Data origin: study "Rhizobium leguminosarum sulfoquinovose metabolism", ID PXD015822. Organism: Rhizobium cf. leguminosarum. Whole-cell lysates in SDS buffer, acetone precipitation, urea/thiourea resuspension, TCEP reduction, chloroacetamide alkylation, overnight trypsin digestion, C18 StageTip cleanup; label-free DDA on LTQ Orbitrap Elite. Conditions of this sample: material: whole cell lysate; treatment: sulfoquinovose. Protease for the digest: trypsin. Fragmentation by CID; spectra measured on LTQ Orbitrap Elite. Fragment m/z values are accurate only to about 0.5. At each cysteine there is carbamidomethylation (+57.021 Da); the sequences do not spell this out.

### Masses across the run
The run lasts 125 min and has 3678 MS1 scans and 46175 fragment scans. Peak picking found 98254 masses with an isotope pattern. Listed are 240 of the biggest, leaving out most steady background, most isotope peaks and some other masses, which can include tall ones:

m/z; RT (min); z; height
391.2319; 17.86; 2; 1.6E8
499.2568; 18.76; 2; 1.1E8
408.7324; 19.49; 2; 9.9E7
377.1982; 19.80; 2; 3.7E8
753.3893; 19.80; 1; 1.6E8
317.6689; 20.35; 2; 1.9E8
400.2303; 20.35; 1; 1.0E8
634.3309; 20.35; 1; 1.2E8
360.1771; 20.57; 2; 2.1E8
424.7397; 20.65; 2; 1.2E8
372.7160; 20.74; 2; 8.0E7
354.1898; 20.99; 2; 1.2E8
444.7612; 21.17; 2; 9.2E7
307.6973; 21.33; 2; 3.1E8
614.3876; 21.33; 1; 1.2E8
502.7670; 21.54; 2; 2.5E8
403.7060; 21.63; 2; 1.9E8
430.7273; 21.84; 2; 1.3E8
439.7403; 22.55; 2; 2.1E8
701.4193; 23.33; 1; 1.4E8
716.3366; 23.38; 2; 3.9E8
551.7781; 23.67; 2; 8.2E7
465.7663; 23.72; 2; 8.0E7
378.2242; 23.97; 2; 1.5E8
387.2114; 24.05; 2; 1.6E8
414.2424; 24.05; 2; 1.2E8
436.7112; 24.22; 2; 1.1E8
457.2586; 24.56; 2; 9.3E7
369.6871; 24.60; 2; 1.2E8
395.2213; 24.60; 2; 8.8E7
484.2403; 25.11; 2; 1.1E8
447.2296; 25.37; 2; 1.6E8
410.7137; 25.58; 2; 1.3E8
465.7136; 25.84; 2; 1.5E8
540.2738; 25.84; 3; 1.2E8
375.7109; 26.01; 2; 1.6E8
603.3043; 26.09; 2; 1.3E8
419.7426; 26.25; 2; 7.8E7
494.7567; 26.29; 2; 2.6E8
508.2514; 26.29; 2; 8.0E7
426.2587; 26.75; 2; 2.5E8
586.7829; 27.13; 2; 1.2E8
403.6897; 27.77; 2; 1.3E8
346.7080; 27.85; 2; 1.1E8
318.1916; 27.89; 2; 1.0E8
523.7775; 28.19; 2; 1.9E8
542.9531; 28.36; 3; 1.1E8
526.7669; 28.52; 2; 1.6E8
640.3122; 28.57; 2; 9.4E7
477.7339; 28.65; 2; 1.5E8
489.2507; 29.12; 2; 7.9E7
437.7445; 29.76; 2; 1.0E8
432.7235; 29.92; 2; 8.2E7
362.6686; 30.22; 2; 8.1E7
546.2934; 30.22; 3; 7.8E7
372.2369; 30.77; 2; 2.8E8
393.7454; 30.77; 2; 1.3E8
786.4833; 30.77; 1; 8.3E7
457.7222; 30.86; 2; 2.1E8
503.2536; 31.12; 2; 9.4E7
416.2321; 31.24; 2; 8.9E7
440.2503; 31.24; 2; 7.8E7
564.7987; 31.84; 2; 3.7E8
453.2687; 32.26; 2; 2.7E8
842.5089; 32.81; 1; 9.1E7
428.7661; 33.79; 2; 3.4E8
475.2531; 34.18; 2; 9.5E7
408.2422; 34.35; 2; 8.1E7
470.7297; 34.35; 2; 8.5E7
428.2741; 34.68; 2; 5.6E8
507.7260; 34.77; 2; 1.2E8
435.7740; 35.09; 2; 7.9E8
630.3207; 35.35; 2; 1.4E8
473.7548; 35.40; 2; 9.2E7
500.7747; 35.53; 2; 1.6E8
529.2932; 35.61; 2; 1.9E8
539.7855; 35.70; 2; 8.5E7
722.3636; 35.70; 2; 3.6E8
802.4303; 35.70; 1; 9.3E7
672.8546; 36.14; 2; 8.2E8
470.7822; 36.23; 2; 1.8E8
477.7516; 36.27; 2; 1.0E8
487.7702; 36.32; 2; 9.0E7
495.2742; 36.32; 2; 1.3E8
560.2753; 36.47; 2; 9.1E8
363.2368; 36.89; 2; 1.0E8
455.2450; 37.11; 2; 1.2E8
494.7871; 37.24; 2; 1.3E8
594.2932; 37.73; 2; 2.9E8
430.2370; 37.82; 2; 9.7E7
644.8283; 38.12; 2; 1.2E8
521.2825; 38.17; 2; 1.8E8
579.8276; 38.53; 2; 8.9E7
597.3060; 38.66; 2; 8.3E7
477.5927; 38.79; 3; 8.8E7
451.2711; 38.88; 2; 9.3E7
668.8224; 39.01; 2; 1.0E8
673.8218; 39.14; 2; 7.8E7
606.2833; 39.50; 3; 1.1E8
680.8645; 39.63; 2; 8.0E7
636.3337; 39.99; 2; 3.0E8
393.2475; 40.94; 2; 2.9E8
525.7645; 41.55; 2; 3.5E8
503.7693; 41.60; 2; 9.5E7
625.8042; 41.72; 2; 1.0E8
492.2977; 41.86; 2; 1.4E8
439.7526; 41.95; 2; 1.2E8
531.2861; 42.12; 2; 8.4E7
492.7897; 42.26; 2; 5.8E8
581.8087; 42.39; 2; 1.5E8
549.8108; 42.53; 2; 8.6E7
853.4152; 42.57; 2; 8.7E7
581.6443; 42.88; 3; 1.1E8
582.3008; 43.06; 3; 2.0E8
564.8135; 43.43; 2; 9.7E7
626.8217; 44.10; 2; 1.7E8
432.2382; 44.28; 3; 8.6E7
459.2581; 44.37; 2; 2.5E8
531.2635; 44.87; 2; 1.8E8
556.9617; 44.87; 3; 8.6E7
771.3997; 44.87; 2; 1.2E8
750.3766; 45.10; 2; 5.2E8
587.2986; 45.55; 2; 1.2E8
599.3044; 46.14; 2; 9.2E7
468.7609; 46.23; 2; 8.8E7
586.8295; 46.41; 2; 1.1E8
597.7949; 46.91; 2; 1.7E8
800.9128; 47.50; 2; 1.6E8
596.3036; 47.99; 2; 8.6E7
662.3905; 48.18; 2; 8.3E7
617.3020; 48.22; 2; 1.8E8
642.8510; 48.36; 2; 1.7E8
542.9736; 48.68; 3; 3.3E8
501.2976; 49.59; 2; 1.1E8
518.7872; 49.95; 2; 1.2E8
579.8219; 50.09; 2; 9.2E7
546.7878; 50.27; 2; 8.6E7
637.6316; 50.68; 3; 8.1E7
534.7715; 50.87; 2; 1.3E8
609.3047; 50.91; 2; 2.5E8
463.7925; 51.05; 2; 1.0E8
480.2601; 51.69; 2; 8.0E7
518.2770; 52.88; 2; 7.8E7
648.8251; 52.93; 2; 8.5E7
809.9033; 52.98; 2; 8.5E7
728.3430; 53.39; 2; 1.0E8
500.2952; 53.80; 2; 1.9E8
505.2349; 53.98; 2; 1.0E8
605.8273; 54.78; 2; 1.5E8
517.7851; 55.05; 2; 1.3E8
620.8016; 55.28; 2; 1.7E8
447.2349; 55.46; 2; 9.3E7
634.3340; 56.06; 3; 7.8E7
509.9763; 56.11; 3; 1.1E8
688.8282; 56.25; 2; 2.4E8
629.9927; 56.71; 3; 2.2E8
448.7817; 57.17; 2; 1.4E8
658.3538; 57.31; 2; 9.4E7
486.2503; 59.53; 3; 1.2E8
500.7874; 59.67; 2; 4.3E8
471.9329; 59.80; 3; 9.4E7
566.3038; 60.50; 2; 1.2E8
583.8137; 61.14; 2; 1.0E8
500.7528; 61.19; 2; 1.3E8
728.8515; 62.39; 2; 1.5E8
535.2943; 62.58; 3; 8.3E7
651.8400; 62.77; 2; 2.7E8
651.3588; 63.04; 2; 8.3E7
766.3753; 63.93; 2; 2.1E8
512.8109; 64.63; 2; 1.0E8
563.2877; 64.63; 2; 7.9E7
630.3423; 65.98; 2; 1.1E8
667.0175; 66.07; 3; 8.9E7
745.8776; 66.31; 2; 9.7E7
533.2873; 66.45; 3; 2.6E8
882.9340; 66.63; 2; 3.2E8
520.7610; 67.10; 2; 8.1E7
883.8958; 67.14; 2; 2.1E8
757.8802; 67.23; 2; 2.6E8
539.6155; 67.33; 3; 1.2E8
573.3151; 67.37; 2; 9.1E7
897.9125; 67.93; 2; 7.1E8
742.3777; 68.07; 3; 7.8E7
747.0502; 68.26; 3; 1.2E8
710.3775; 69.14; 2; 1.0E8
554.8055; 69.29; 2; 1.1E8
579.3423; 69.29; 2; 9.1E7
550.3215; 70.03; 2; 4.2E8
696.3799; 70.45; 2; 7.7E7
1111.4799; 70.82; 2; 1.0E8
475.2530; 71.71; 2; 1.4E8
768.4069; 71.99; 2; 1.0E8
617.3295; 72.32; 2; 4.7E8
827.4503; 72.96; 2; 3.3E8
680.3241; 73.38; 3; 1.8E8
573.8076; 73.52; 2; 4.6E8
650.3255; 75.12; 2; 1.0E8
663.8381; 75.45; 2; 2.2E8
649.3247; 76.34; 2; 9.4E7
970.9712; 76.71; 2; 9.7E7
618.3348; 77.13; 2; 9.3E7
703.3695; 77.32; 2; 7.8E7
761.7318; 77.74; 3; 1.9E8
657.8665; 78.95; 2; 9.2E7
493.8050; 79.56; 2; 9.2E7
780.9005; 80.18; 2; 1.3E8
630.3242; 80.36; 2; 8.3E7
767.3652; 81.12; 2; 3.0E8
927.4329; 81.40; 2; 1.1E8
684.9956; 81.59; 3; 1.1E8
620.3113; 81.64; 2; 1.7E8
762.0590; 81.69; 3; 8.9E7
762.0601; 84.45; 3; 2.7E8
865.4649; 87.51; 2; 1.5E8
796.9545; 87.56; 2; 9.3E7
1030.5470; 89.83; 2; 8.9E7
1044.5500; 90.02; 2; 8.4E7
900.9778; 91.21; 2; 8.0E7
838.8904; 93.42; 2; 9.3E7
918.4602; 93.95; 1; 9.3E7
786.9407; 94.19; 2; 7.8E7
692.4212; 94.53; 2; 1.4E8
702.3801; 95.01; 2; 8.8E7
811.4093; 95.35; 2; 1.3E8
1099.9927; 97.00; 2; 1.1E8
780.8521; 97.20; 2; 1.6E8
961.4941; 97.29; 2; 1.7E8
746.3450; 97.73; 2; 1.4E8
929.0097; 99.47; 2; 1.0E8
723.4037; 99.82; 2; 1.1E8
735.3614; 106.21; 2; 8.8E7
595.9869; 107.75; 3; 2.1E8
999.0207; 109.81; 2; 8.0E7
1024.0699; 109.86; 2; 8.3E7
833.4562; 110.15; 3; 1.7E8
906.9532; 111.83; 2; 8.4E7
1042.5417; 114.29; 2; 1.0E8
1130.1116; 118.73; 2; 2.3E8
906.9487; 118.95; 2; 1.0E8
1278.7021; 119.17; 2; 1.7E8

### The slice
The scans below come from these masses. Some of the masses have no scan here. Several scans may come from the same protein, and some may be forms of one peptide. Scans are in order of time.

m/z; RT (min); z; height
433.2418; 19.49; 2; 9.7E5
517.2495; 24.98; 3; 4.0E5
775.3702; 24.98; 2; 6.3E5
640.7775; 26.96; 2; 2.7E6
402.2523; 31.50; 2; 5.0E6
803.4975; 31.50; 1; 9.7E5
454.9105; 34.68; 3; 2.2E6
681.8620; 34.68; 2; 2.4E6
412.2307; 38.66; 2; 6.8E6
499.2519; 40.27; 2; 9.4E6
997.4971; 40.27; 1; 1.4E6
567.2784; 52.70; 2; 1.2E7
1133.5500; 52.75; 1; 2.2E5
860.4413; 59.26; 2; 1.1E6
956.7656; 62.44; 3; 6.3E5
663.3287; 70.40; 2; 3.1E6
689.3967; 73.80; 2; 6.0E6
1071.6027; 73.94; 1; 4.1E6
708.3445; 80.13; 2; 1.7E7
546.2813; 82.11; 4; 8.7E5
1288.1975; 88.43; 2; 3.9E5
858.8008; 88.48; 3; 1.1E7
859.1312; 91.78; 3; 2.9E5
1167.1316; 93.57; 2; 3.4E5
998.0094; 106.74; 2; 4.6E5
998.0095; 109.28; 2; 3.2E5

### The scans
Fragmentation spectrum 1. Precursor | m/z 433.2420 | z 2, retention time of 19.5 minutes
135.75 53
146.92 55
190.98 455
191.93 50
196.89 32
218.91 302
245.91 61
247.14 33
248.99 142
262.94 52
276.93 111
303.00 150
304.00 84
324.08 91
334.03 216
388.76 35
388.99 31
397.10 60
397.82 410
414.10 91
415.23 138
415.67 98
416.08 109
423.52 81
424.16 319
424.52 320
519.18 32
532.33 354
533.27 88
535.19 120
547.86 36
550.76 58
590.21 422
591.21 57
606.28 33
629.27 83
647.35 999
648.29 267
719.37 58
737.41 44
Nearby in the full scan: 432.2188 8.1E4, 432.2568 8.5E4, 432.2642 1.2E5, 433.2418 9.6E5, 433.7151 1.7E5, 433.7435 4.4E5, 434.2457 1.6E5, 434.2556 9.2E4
ID: AFDGSLKK
Confidence in the match: 0.99
Close rivals: none in contention
Peak identities:
146.92 → y1
190.98 → a2
218.91 → b2
324.08 → y6^2
334.03 → b3
397.82 → y7^2
424.52 → precursor-H2O^2
532.33 → y5
533.27 → y5 iso1
629.27 → y6-H2O
647.35 → y6
648.29 → y6 iso1
719.37 → b7

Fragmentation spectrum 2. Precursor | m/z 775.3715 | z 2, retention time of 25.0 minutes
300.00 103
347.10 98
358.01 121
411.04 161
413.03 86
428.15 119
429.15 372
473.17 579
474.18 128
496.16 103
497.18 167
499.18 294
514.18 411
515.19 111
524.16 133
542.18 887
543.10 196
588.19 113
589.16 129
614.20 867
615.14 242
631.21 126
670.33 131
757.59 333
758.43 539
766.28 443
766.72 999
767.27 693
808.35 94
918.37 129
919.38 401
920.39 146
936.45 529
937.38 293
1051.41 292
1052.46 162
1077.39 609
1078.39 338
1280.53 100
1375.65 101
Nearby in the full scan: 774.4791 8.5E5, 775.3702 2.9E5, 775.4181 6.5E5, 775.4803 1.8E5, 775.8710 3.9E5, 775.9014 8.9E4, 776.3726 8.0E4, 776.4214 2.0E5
ID: LRNDDQGYDNALR
Confidence in the match: 0.99
Close rivals: none in contention
Peak identities:
473.17 → y4
474.18 → y4 iso1
499.18 → b4
588.19 → y5
614.20 → b5
615.14 → b5 iso1
766.72 → precursor-H2O^2
767.27 → precursor-NH3^2
808.35 → y7
918.37 → y8-H2O
919.38 → y8-NH3
920.39 → y8-NH3 iso1
936.45 → y8
937.38 → y8 iso1
1051.41 → y9
1052.46 → y9 iso1
1077.39 → b9
1078.39 → b9 iso1
1280.53 → y11
1375.65 → b12

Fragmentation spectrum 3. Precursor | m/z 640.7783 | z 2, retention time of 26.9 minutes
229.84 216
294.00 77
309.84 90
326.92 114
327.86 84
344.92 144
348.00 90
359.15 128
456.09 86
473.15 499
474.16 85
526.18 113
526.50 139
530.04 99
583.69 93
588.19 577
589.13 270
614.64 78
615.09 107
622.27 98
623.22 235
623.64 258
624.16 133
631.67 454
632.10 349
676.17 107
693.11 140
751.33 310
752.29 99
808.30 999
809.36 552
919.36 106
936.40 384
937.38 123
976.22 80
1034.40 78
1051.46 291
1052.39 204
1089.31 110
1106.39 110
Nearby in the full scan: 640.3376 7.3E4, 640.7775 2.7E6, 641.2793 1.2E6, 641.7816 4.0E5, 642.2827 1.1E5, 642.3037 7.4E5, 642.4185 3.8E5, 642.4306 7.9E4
Relative to scan 2, this peptide measures about 269.19 Da lighter. The peaks in common include that scan's y5, y7, y8 and y9. Shifted by that mass: scan 2's b4 to 229.84 (b2 here), b5 to 344.92 (b3 here), b12 to 1106.39 (b10 here).
ID: NDDQGYDNALR
Confidence in the match: 0.99
Close rivals: none in contention
Peak identities:
229.84 → b2
326.92 → b3-H2O
344.92 → b3
359.15 → y3
456.09 → b4-NH3
473.15 → y4 or b4
526.50 → y9^2
530.04 → b5
583.69 → y10^2
588.19 → y5
589.13 → y5 iso1
631.67 → precursor-H2O^2
676.17 → b6-NH3
693.11 → b6
751.33 → y6
752.29 → y6 iso1
808.30 → y7
809.36 → y7 iso1
919.36 → y8-NH3
936.40 → y8
937.38 → y8 iso1
976.22 → b9-NH3
1034.40 → y9-NH3
1051.46 → y9
1052.39 → y9 iso1
1089.31 → b10-NH3
1106.39 → b10

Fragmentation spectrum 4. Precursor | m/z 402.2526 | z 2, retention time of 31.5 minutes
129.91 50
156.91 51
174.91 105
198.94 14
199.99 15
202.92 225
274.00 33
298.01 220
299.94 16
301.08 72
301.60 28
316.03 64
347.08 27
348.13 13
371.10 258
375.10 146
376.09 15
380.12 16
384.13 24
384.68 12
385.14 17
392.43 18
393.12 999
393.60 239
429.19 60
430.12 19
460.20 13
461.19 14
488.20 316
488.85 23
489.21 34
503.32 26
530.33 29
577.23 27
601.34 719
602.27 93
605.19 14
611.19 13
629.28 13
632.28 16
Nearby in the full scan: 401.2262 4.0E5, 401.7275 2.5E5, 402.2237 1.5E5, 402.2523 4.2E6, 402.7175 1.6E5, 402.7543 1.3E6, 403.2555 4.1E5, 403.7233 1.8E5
ID: TTIITVR
Confidence in the match: 0.99
Close rivals: none in contention
Peak identities:
156.91 → y1-H2O
174.91 → y1 or a2
202.92 → b2
274.00 → y2
298.01 → b3-H2O
301.08 → y5^2
316.03 → b3
375.10 → y3
376.09 → y3 iso1
393.12 → precursor-H2O^2
429.19 → b4
430.12 → b4 iso1
488.20 → y4
530.33 → b5
601.34 → y5
602.27 → y5 iso1

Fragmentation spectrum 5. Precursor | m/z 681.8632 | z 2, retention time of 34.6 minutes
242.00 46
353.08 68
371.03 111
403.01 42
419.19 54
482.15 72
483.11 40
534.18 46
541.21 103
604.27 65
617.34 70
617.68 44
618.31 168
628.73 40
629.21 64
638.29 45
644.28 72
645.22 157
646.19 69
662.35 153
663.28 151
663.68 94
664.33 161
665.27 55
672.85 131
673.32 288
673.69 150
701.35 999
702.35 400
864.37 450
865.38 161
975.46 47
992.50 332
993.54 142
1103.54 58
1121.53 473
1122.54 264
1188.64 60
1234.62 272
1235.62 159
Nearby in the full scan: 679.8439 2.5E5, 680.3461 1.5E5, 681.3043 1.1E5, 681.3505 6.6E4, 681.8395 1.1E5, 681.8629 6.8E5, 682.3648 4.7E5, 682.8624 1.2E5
ID: KLEQYPGQLMR
Confidence in the match: 0.99
Close rivals: none in contention
Peak identities:
353.08 → b3-H2O
419.19 → y3
482.15 → b4-NH3
604.27 → y5
618.31 → y10^2
644.28 → b5-H2O
645.22 → b5-NH3
646.19 → b5-NH3 iso1
662.35 → b5
672.85 → precursor-H2O^2
673.69 → precursor-NH3^2
701.35 → y6
702.35 → y6 iso1
864.37 → y7
865.38 → y7 iso1
975.46 → y8-NH3
992.50 → y8
993.54 → y8 iso1
1103.54 → y9-H2O
1121.53 → y9
1122.54 → y9 iso1
1188.64 → b10
1234.62 → y10
1235.62 → y10 iso1

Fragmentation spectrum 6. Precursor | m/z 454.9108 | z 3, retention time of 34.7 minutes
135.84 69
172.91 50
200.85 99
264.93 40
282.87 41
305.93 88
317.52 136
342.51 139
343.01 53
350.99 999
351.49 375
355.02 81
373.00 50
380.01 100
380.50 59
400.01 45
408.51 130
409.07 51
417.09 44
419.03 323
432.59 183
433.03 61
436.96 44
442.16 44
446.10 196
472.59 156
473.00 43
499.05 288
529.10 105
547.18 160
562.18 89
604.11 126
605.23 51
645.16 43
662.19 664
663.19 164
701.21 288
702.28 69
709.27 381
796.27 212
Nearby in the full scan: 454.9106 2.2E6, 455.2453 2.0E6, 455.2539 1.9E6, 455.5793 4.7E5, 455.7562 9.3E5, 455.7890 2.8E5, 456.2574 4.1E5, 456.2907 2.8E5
The same neutral mass as scan 5, at another charge and at about the same time. The peaks in common include that scan's b5, y3, y5 and y6.
ID: KLEQYPGQLMR
Confidence in the match: 0.99
Close rivals: none in contention
Peak identities:
135.84 → Imm-Y
305.93 → y2
343.01 → a3
350.99 → y6^2
380.01 → b6^2
408.51 → b7^2
419.03 → y3
432.59 → y7^2
472.59 → b8^2
499.05 → b4
529.10 → b9^2 or y4-H2O
547.18 → y4
604.11 → y5
605.23 → y5 iso1
645.16 → b5-NH3
662.19 → b5
663.19 → b5 iso1
701.21 → y6
702.28 → y6 iso1

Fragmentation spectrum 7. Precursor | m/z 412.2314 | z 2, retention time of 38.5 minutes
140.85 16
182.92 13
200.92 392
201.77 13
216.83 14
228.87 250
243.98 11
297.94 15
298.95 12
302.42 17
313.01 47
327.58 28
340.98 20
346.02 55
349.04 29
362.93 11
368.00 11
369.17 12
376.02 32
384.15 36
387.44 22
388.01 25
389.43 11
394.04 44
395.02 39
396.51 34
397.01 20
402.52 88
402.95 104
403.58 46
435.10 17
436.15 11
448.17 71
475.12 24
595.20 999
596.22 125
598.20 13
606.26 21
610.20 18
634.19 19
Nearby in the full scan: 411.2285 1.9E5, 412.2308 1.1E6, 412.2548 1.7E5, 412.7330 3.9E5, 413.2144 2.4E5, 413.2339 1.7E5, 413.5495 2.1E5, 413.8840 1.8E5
ID: DIFVTTK
Confidence in the match: 0.70
Close rivals: none in contention
Peak identities:
200.92 → a2
228.87 → b2
349.04 → y3
376.02 → b3
402.95 → precursor-H2O^2
448.17 → y4
475.12 → b4
595.20 → y5
596.22 → y5 iso1

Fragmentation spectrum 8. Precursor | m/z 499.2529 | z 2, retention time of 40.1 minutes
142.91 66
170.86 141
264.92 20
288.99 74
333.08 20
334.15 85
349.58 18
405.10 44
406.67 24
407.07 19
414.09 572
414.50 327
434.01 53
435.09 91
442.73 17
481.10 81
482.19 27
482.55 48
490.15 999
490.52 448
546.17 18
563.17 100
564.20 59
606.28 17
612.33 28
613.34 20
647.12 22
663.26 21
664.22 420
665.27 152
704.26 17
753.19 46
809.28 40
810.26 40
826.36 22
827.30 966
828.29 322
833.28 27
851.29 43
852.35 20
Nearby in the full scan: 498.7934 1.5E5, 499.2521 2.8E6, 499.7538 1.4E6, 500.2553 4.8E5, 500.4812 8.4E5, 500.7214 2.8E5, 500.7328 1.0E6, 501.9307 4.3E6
ID: GLYTETWK
Confidence in the match: 0.99
Close rivals: none in contention
Peak identities:
142.91 → a2
170.86 → b2
333.08 → y2
334.15 → b3
405.10 → y6-H2O^2
414.09 → y6^2
434.01 → y3
435.09 → b4
490.15 → precursor-H2O^2
563.17 → y4
564.20 → b5
664.22 → y5
809.28 → y6-H2O
827.30 → y6
828.29 → y6 iso1
833.28 → b7-H2O
851.29 → b7
852.35 → b7 iso1

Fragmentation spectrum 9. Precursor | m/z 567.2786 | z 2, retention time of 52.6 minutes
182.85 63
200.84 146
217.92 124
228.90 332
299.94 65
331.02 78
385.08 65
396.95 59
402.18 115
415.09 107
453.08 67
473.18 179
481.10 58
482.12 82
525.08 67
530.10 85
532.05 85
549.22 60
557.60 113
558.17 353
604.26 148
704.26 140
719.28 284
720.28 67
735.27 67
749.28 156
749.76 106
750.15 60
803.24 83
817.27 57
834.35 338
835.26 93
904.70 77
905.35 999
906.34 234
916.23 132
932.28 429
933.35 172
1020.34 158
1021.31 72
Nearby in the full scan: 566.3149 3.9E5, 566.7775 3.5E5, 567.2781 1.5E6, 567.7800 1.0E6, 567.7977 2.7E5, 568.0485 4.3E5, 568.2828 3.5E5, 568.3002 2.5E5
ID: LDADDMAAIAK
Confidence in the match: 0.99
Close rivals: none in contention
Peak identities:
217.92 → y2
228.90 → b2
299.94 → b3
331.02 → y3
385.08 → y4-NH3
396.95 → b4-H2O
402.18 → y4
415.09 → b4
453.08 → y9^2
473.18 → y5
530.10 → b5
558.17 → precursor-H2O^2
604.26 → y6
719.28 → y7
720.28 → y7 iso1
803.24 → b8
817.27 → y8-NH3
834.35 → y8
835.26 → y8 iso1
905.35 → y9
906.34 → y9 iso1
916.23 → b9
1020.34 → y10
1021.31 → y10 iso1

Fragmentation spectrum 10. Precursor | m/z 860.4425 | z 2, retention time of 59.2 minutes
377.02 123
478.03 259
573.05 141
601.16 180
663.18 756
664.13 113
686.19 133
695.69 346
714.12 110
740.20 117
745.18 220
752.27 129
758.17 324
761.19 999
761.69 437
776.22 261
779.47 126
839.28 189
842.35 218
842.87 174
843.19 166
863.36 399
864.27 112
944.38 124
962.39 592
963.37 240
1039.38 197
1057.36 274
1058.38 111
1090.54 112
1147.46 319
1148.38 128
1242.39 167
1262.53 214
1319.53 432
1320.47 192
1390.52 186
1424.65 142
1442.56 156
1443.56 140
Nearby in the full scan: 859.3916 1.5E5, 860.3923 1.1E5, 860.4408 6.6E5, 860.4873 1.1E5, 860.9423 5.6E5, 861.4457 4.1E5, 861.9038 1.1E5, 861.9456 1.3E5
ID: VVMAGDGQVSLGQTVMK
Confidence in the match: 0.99
Close rivals: none in contention
Peak identities:
377.02 → y3
478.03 → y4
573.05 → b6
663.18 → y6
664.13 → y6 iso1
695.69 → y14^2
740.20 → b8-H2O
752.27 → y15-H2O^2
758.17 → b8
761.19 → y15^2
776.22 → y7
839.28 → b9-H2O
863.36 → y8
864.27 → y8 iso1
944.38 → b10 or y9-H2O
962.39 → y9
963.37 → y9 iso1
1039.38 → b11-H2O
1057.36 → b11
1058.38 → b11 iso1
1090.54 → y10
1147.46 → y11
1148.38 → y11 iso1
1242.39 → b13
1262.53 → y12
1319.53 → y13
1320.47 → y13 iso1
1390.52 → y14
1424.65 → b15-H2O
1442.56 → b15
1443.56 → b15 iso1

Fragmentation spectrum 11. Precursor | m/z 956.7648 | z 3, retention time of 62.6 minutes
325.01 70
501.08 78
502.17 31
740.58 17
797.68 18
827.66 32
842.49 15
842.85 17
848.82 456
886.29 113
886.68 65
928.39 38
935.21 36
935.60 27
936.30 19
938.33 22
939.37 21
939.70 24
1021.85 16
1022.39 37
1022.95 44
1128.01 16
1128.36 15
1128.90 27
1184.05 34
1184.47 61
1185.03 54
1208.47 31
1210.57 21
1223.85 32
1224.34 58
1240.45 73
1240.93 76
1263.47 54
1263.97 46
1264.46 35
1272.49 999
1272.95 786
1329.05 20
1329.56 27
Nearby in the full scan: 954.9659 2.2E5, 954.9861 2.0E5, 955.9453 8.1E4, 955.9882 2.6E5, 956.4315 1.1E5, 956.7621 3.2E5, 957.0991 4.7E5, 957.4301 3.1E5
ID: unknown

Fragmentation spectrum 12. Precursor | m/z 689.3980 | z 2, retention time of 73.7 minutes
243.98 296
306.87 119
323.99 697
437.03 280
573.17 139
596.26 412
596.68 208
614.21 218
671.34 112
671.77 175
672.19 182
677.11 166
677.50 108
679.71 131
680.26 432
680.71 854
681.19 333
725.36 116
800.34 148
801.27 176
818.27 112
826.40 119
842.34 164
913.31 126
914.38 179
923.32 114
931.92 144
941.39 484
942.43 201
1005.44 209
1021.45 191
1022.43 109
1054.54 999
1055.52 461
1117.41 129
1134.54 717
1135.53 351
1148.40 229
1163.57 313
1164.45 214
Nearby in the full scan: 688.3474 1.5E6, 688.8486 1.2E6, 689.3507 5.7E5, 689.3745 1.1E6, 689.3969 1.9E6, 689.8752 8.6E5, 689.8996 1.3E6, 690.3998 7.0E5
ID: WHIDTGLVVIPK
Confidence in the match: 0.65
Close rivals: WHLDTGLVVIPK (0.30)
Peak identities for the first candidate:
243.98 → y2
323.99 → b2
437.03 → b3
596.26 → y11^2
680.71 → precursor-H2O^2
725.36 → y7
826.40 → y8
941.39 → y9
942.43 → y9 iso1
1021.45 → b9
1022.43 → b9 iso1
1054.54 → y10
1055.52 → y10 iso1
1134.54 → b10
1135.53 → b10 iso1

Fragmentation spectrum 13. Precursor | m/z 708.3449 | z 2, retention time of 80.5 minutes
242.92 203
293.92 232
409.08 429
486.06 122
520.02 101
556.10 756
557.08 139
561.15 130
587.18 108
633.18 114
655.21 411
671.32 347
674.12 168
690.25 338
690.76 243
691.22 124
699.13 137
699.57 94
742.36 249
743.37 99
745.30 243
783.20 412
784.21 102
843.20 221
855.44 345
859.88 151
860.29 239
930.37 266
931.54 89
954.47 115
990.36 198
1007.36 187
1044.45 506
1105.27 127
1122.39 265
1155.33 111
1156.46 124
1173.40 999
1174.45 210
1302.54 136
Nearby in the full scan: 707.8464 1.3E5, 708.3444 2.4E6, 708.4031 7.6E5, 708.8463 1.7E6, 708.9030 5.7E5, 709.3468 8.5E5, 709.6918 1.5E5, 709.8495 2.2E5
ID: IEENFQVFDFK
Confidence in the match: 0.99
Close rivals: none in contention
Peak identities:
242.92 → b2
293.92 → y2
409.08 → y3
486.06 → b4
556.10 → y4
557.08 → y4 iso1
587.18 → y9^2
633.18 → b5
655.21 → y5
699.13 → precursor-H2O^2
783.20 → y6
784.21 → y6 iso1
843.20 → b7-NH3
860.29 → b7
930.37 → y7
931.54 → y7 iso1
990.36 → b8-NH3
1007.36 → b8
1044.45 → y8
1105.27 → b9-NH3
1122.39 → b9
1155.33 → y9-H2O
1156.46 → y9-NH3
1173.40 → y9
1174.45 → y9 iso1
1302.54 → y10

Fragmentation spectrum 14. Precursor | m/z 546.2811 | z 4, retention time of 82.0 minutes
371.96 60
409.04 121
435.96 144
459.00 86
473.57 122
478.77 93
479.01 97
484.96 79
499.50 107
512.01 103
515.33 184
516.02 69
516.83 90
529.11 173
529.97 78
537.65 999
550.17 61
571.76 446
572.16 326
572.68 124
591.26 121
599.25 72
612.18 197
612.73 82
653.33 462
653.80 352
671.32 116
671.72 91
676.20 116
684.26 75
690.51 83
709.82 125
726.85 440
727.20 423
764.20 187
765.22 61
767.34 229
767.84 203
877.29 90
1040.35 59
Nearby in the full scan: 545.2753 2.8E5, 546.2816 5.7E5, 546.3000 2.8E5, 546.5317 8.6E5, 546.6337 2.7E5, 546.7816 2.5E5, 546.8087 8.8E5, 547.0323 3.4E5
ID: LGSEYVDLYLIHWPSPHR
Confidence in the match: 0.99
Close rivals: none in contention
Peak identities:
409.04 → y3
435.96 → y10^3
459.00 → y7^2
512.01 → b9-H2O^2 or y12^3
515.33 → y8^2
550.17 → b5
571.76 → y9^2
653.33 → y10^2
671.72 → y16^3
690.51 → y17^3
709.82 → y11^2
764.20 → b7
765.22 → b7 iso1
767.34 → y12^2
877.29 → b8
1040.35 → b9

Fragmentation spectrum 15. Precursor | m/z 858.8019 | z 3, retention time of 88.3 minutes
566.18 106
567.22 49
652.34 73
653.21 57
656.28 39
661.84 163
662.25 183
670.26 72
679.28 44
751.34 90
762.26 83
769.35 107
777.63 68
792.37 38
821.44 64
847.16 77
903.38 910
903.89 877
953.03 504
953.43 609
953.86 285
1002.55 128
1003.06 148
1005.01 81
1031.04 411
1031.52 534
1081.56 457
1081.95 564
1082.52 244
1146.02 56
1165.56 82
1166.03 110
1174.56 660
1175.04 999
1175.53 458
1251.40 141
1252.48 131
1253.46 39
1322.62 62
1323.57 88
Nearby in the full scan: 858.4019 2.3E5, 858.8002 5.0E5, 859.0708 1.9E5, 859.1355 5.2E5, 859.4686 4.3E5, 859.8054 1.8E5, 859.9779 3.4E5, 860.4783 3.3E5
ID: IIGETGVVPVINQIELHPDFQQK
Confidence in the match: 0.90
Close rivals: none in contention
Peak identities:
670.26 → b7
751.34 → b8-H2O
762.26 → y6
769.35 → b8
821.44 → y22^3
903.38 → y15^2
953.43 → y16^2
1002.55 → y17^2
1031.52 → y18^2
1081.95 → y19^2
1146.02 → y20^2
1165.56 → y21-H2O^2
1175.04 → y21^2

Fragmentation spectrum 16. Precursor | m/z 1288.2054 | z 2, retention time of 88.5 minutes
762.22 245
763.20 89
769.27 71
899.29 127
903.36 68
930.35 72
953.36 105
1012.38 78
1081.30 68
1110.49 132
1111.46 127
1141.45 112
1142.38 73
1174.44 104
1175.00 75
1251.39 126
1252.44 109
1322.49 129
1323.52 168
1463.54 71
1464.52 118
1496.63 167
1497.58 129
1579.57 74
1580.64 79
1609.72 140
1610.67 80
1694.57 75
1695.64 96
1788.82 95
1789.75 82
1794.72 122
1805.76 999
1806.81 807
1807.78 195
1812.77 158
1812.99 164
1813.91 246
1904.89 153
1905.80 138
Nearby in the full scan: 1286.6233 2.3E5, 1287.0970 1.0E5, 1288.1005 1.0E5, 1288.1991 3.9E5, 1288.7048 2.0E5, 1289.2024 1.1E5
ID: IIGETGVVPVINQIELHPDFQQK as its M+1 isotope
Confidence in the match: 0.90
Close rivals: none in contention
Peak identities:
762.22 → y6
763.20 → y6 iso1
769.27 → b8
899.29 → y7
903.36 → y15^2
953.36 → y16^2
1012.38 → y8
1081.30 → y19^2
1141.45 → y9
1142.38 → y9 iso1
1175.00 → y21^2
1496.63 → y12
1497.58 → y12 iso1
1609.72 → y13
1610.67 → y13 iso1
1788.82 → y15-NH3
1789.75 → y15-NH3 iso1
1805.76 → y15
1806.81 → y15 iso1
1812.99 → b17
1904.89 → y16
1905.80 → y16 iso1

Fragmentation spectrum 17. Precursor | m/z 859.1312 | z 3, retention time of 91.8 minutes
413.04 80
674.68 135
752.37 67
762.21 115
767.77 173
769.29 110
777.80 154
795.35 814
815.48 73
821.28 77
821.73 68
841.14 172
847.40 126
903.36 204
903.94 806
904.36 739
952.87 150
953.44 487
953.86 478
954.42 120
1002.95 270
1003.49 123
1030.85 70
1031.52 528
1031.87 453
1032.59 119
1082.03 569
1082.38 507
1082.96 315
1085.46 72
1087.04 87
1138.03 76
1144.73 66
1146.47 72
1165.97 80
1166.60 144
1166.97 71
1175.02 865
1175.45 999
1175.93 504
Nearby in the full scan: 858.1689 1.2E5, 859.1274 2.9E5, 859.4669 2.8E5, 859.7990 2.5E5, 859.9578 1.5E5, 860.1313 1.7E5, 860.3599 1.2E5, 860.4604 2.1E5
Relative to scan 15, this peptide measures about 0.99 Da heavier. The peaks in common include that scan's y6, y16^2, y17^2, y18^2, y19^2, y20^2, y21^2 and y22^3.
ID: IIGETGVVPVIN[Deamidated]QIELHPDFQQK
Confidence in the match: 0.55
Close rivals: IIGETGVVPVINQ[Deamidated]IELHPDFQQK (0.15); IIGETGVVPVINQIELHPDFQQ[Deamidated]K (0.05); IIGETGVVPVINQIELHPDFQ[Deamidated]QK (0.05)
Peak identities for the first candidate:
413.04 → b4
762.21 → y6
769.29 → b8
821.73 → y22^3
903.94 → y15^2
953.44 → y16^2
1002.95 → y17^2
1031.52 → y18^2
1082.03 → y19^2
1087.04 → b20^2
1146.47 → y20^2
1166.60 → y21-NH3^2 or y21-H2O^2
1175.45 → y21^2

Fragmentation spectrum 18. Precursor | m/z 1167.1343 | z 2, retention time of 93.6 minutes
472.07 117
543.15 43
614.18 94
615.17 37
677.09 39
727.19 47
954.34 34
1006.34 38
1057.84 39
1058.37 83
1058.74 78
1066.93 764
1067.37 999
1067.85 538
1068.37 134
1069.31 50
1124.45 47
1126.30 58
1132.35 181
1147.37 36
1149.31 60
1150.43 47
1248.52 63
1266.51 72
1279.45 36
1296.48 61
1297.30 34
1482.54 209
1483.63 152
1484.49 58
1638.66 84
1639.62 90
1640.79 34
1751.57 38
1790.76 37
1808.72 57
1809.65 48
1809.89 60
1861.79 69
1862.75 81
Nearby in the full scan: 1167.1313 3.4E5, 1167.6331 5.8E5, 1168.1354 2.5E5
ID: SIPQVGLGVWQTPQDIAAPTVR
Confidence in the match: 0.99
Close rivals: none in contention
Peak identities:
472.07 → y4
543.15 → y5
614.18 → y6
615.17 → y6 iso1
677.09 → b7-H2O
727.19 → y7
954.34 → y18^2
1057.84 → y20-H2O^2
1066.93 → y20^2
1067.37 → y10
1147.37 → b11-H2O
1248.52 → b12-H2O
1266.51 → b12
1279.45 → y12-NH3
1296.48 → y12
1297.30 → y12 iso1
1482.54 → y13
1483.63 → y13 iso1
1638.66 → y15
1639.62 → y15 iso1
1808.72 → y17
1809.65 → y17 iso1
1861.79 → b18
1862.75 → b18 iso1

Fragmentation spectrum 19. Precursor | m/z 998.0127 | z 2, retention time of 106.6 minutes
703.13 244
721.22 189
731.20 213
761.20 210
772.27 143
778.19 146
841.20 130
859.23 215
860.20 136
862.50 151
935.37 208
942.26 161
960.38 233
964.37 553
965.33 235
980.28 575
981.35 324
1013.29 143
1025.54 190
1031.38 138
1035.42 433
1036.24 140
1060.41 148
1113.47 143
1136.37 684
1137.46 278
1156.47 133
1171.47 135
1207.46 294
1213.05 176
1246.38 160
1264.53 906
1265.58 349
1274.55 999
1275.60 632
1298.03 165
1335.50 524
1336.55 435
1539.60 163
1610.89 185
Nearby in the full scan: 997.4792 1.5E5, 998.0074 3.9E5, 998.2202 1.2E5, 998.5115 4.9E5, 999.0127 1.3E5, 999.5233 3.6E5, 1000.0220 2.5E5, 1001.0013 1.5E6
ID: GEVVAGFAGATADAFTLLER
Confidence in the match: 0.90
Close rivals: none in contention
Peak identities:
731.20 → b8
761.20 → y6-NH3 or y15-H2O^2
778.19 → y6
841.20 → b10-H2O
859.23 → b10
860.20 → b10 iso1
942.26 → b11-H2O
960.38 → b11
964.37 → y8
965.33 → y8 iso1
1013.29 → b12-H2O
1031.38 → b12
1035.42 → y9
1036.24 → y9 iso1
1136.37 → y10
1137.46 → y10 iso1
1207.46 → y11
1264.53 → y12
1265.58 → y12 iso1
1335.50 → y13
1336.55 → y13 iso1
1539.60 → y15

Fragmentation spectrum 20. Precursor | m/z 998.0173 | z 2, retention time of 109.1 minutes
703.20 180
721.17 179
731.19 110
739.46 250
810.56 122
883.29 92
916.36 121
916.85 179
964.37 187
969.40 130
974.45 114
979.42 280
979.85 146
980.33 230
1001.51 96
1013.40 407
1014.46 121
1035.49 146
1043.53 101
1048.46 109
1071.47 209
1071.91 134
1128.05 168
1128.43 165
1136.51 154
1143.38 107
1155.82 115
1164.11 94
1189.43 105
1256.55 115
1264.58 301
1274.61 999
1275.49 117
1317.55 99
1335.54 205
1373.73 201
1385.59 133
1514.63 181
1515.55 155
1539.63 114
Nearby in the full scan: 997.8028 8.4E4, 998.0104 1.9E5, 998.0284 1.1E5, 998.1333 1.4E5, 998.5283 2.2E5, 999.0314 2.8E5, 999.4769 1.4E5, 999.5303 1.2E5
Same precursor as scan 19, but 2 min later. Shared peaks include that scan's b8, y8, y9, y10, y12, y13 and y15.
ID: GEVVAGFAGATADAFTLLER
Confidence in the match: 0.90
Close rivals: none in contention
Peak identities:
731.19 → b8
964.37 → y8
969.40 → y19^2
1013.40 → b12-H2O
1014.46 → b12-H2O iso1
1035.49 → y9
1128.43 → b13-H2O
1136.51 → y10
1264.58 → y12
1335.54 → y13
1539.63 → y15

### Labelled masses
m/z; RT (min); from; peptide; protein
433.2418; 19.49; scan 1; AFDGSLKK; Aldo/keto reductase (A0A6P0B8U4)
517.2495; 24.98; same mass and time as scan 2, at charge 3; LRNDDQGYDNALR; Aldo/keto reductase (A0A6P0B8U4)
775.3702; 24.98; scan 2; LRNDDQGYDNALR; Aldo/keto reductase (A0A6P0B8U4)
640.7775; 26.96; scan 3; NDDQGYDNALR; Aldo/keto reductase (A0A6P0B8U4)
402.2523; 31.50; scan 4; TTIITVR; hslV
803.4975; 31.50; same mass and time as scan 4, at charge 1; TTIITVR; hslV
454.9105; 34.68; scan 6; KLEQYPGQLMR; hslV
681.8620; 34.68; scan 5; KLEQYPGQLMR; hslV
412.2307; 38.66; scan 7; DIFVTTK (uncertain); Aldo/keto reductase (A0A6P0B8U4), if the peptide is right
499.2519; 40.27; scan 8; GLYTETWK; Aldo/keto reductase (A0A6P0B8U4)
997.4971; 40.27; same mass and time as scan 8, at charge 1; GLYTETWK; Aldo/keto reductase (A0A6P0B8U4)
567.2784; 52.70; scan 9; LDADDMAAIAK; Aldo/keto reductase (A0A6P0B8U4)
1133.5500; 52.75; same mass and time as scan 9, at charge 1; LDADDMAAIAK; Aldo/keto reductase (A0A6P0B8U4)
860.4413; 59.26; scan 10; VVMAGDGQVSLGQTVMK; hslV
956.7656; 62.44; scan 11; unknown; -
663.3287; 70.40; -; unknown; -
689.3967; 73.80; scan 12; WHIDTGLVVIPK (I or L uncertain); Aldo/keto reductase (A0A6P0B8U4)
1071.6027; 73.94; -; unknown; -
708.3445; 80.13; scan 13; IEENFQVFDFK; Aldo/keto reductase (A0A6P0B8U4)
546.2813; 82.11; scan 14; LGSEYVDLYLIHWPSPHR; Aldo/keto reductase (A0A6P0B8U4)
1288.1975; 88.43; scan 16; IIGETGVVPVINQIELHPDFQQK as its M+1 isotope; Aldo/keto reductase (A0A6P0B8U4)
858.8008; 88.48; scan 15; IIGETGVVPVINQIELHPDFQQK; Aldo/keto reductase (A0A6P0B8U4)
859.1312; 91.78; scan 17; IIGETGVVPVIN[Deamidated]QIELHPDFQQK (uncertain); Aldo/keto reductase (A0A6P0B8U4), if the peptide is right
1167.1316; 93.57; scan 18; SIPQVGLGVWQTPQDIAAPTVR; Aldo/keto reductase (A0A6P0B8U4)
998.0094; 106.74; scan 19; GEVVAGFAGATADAFTLLER; hslV
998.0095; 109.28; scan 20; GEVVAGFAGATADAFTLLER; hslV

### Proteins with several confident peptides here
- Scans 1, 2, 3, 8, 9, 12, 13, 14, 15, 16 and 18: 10 peptides of Aldo/keto reductase (GR204_20230, A0A6P0B8U4, Rhizobium leguminosarum). These scans cover residues 14-35, 77-123, 150-172, 220-231 and 238-259 of its 276 residues. Scans 7 and 17 may belong here too.
- Scans 4, 5, 6, 10, 19 and 20: 4 peptides of ATP-dependent protease subunit HslV (hslV, A0A154IRB3, Rhizobium leguminosarum). These scans cover residues 2-8, 13-29, 41-60 and 64-74 of its 175 residues.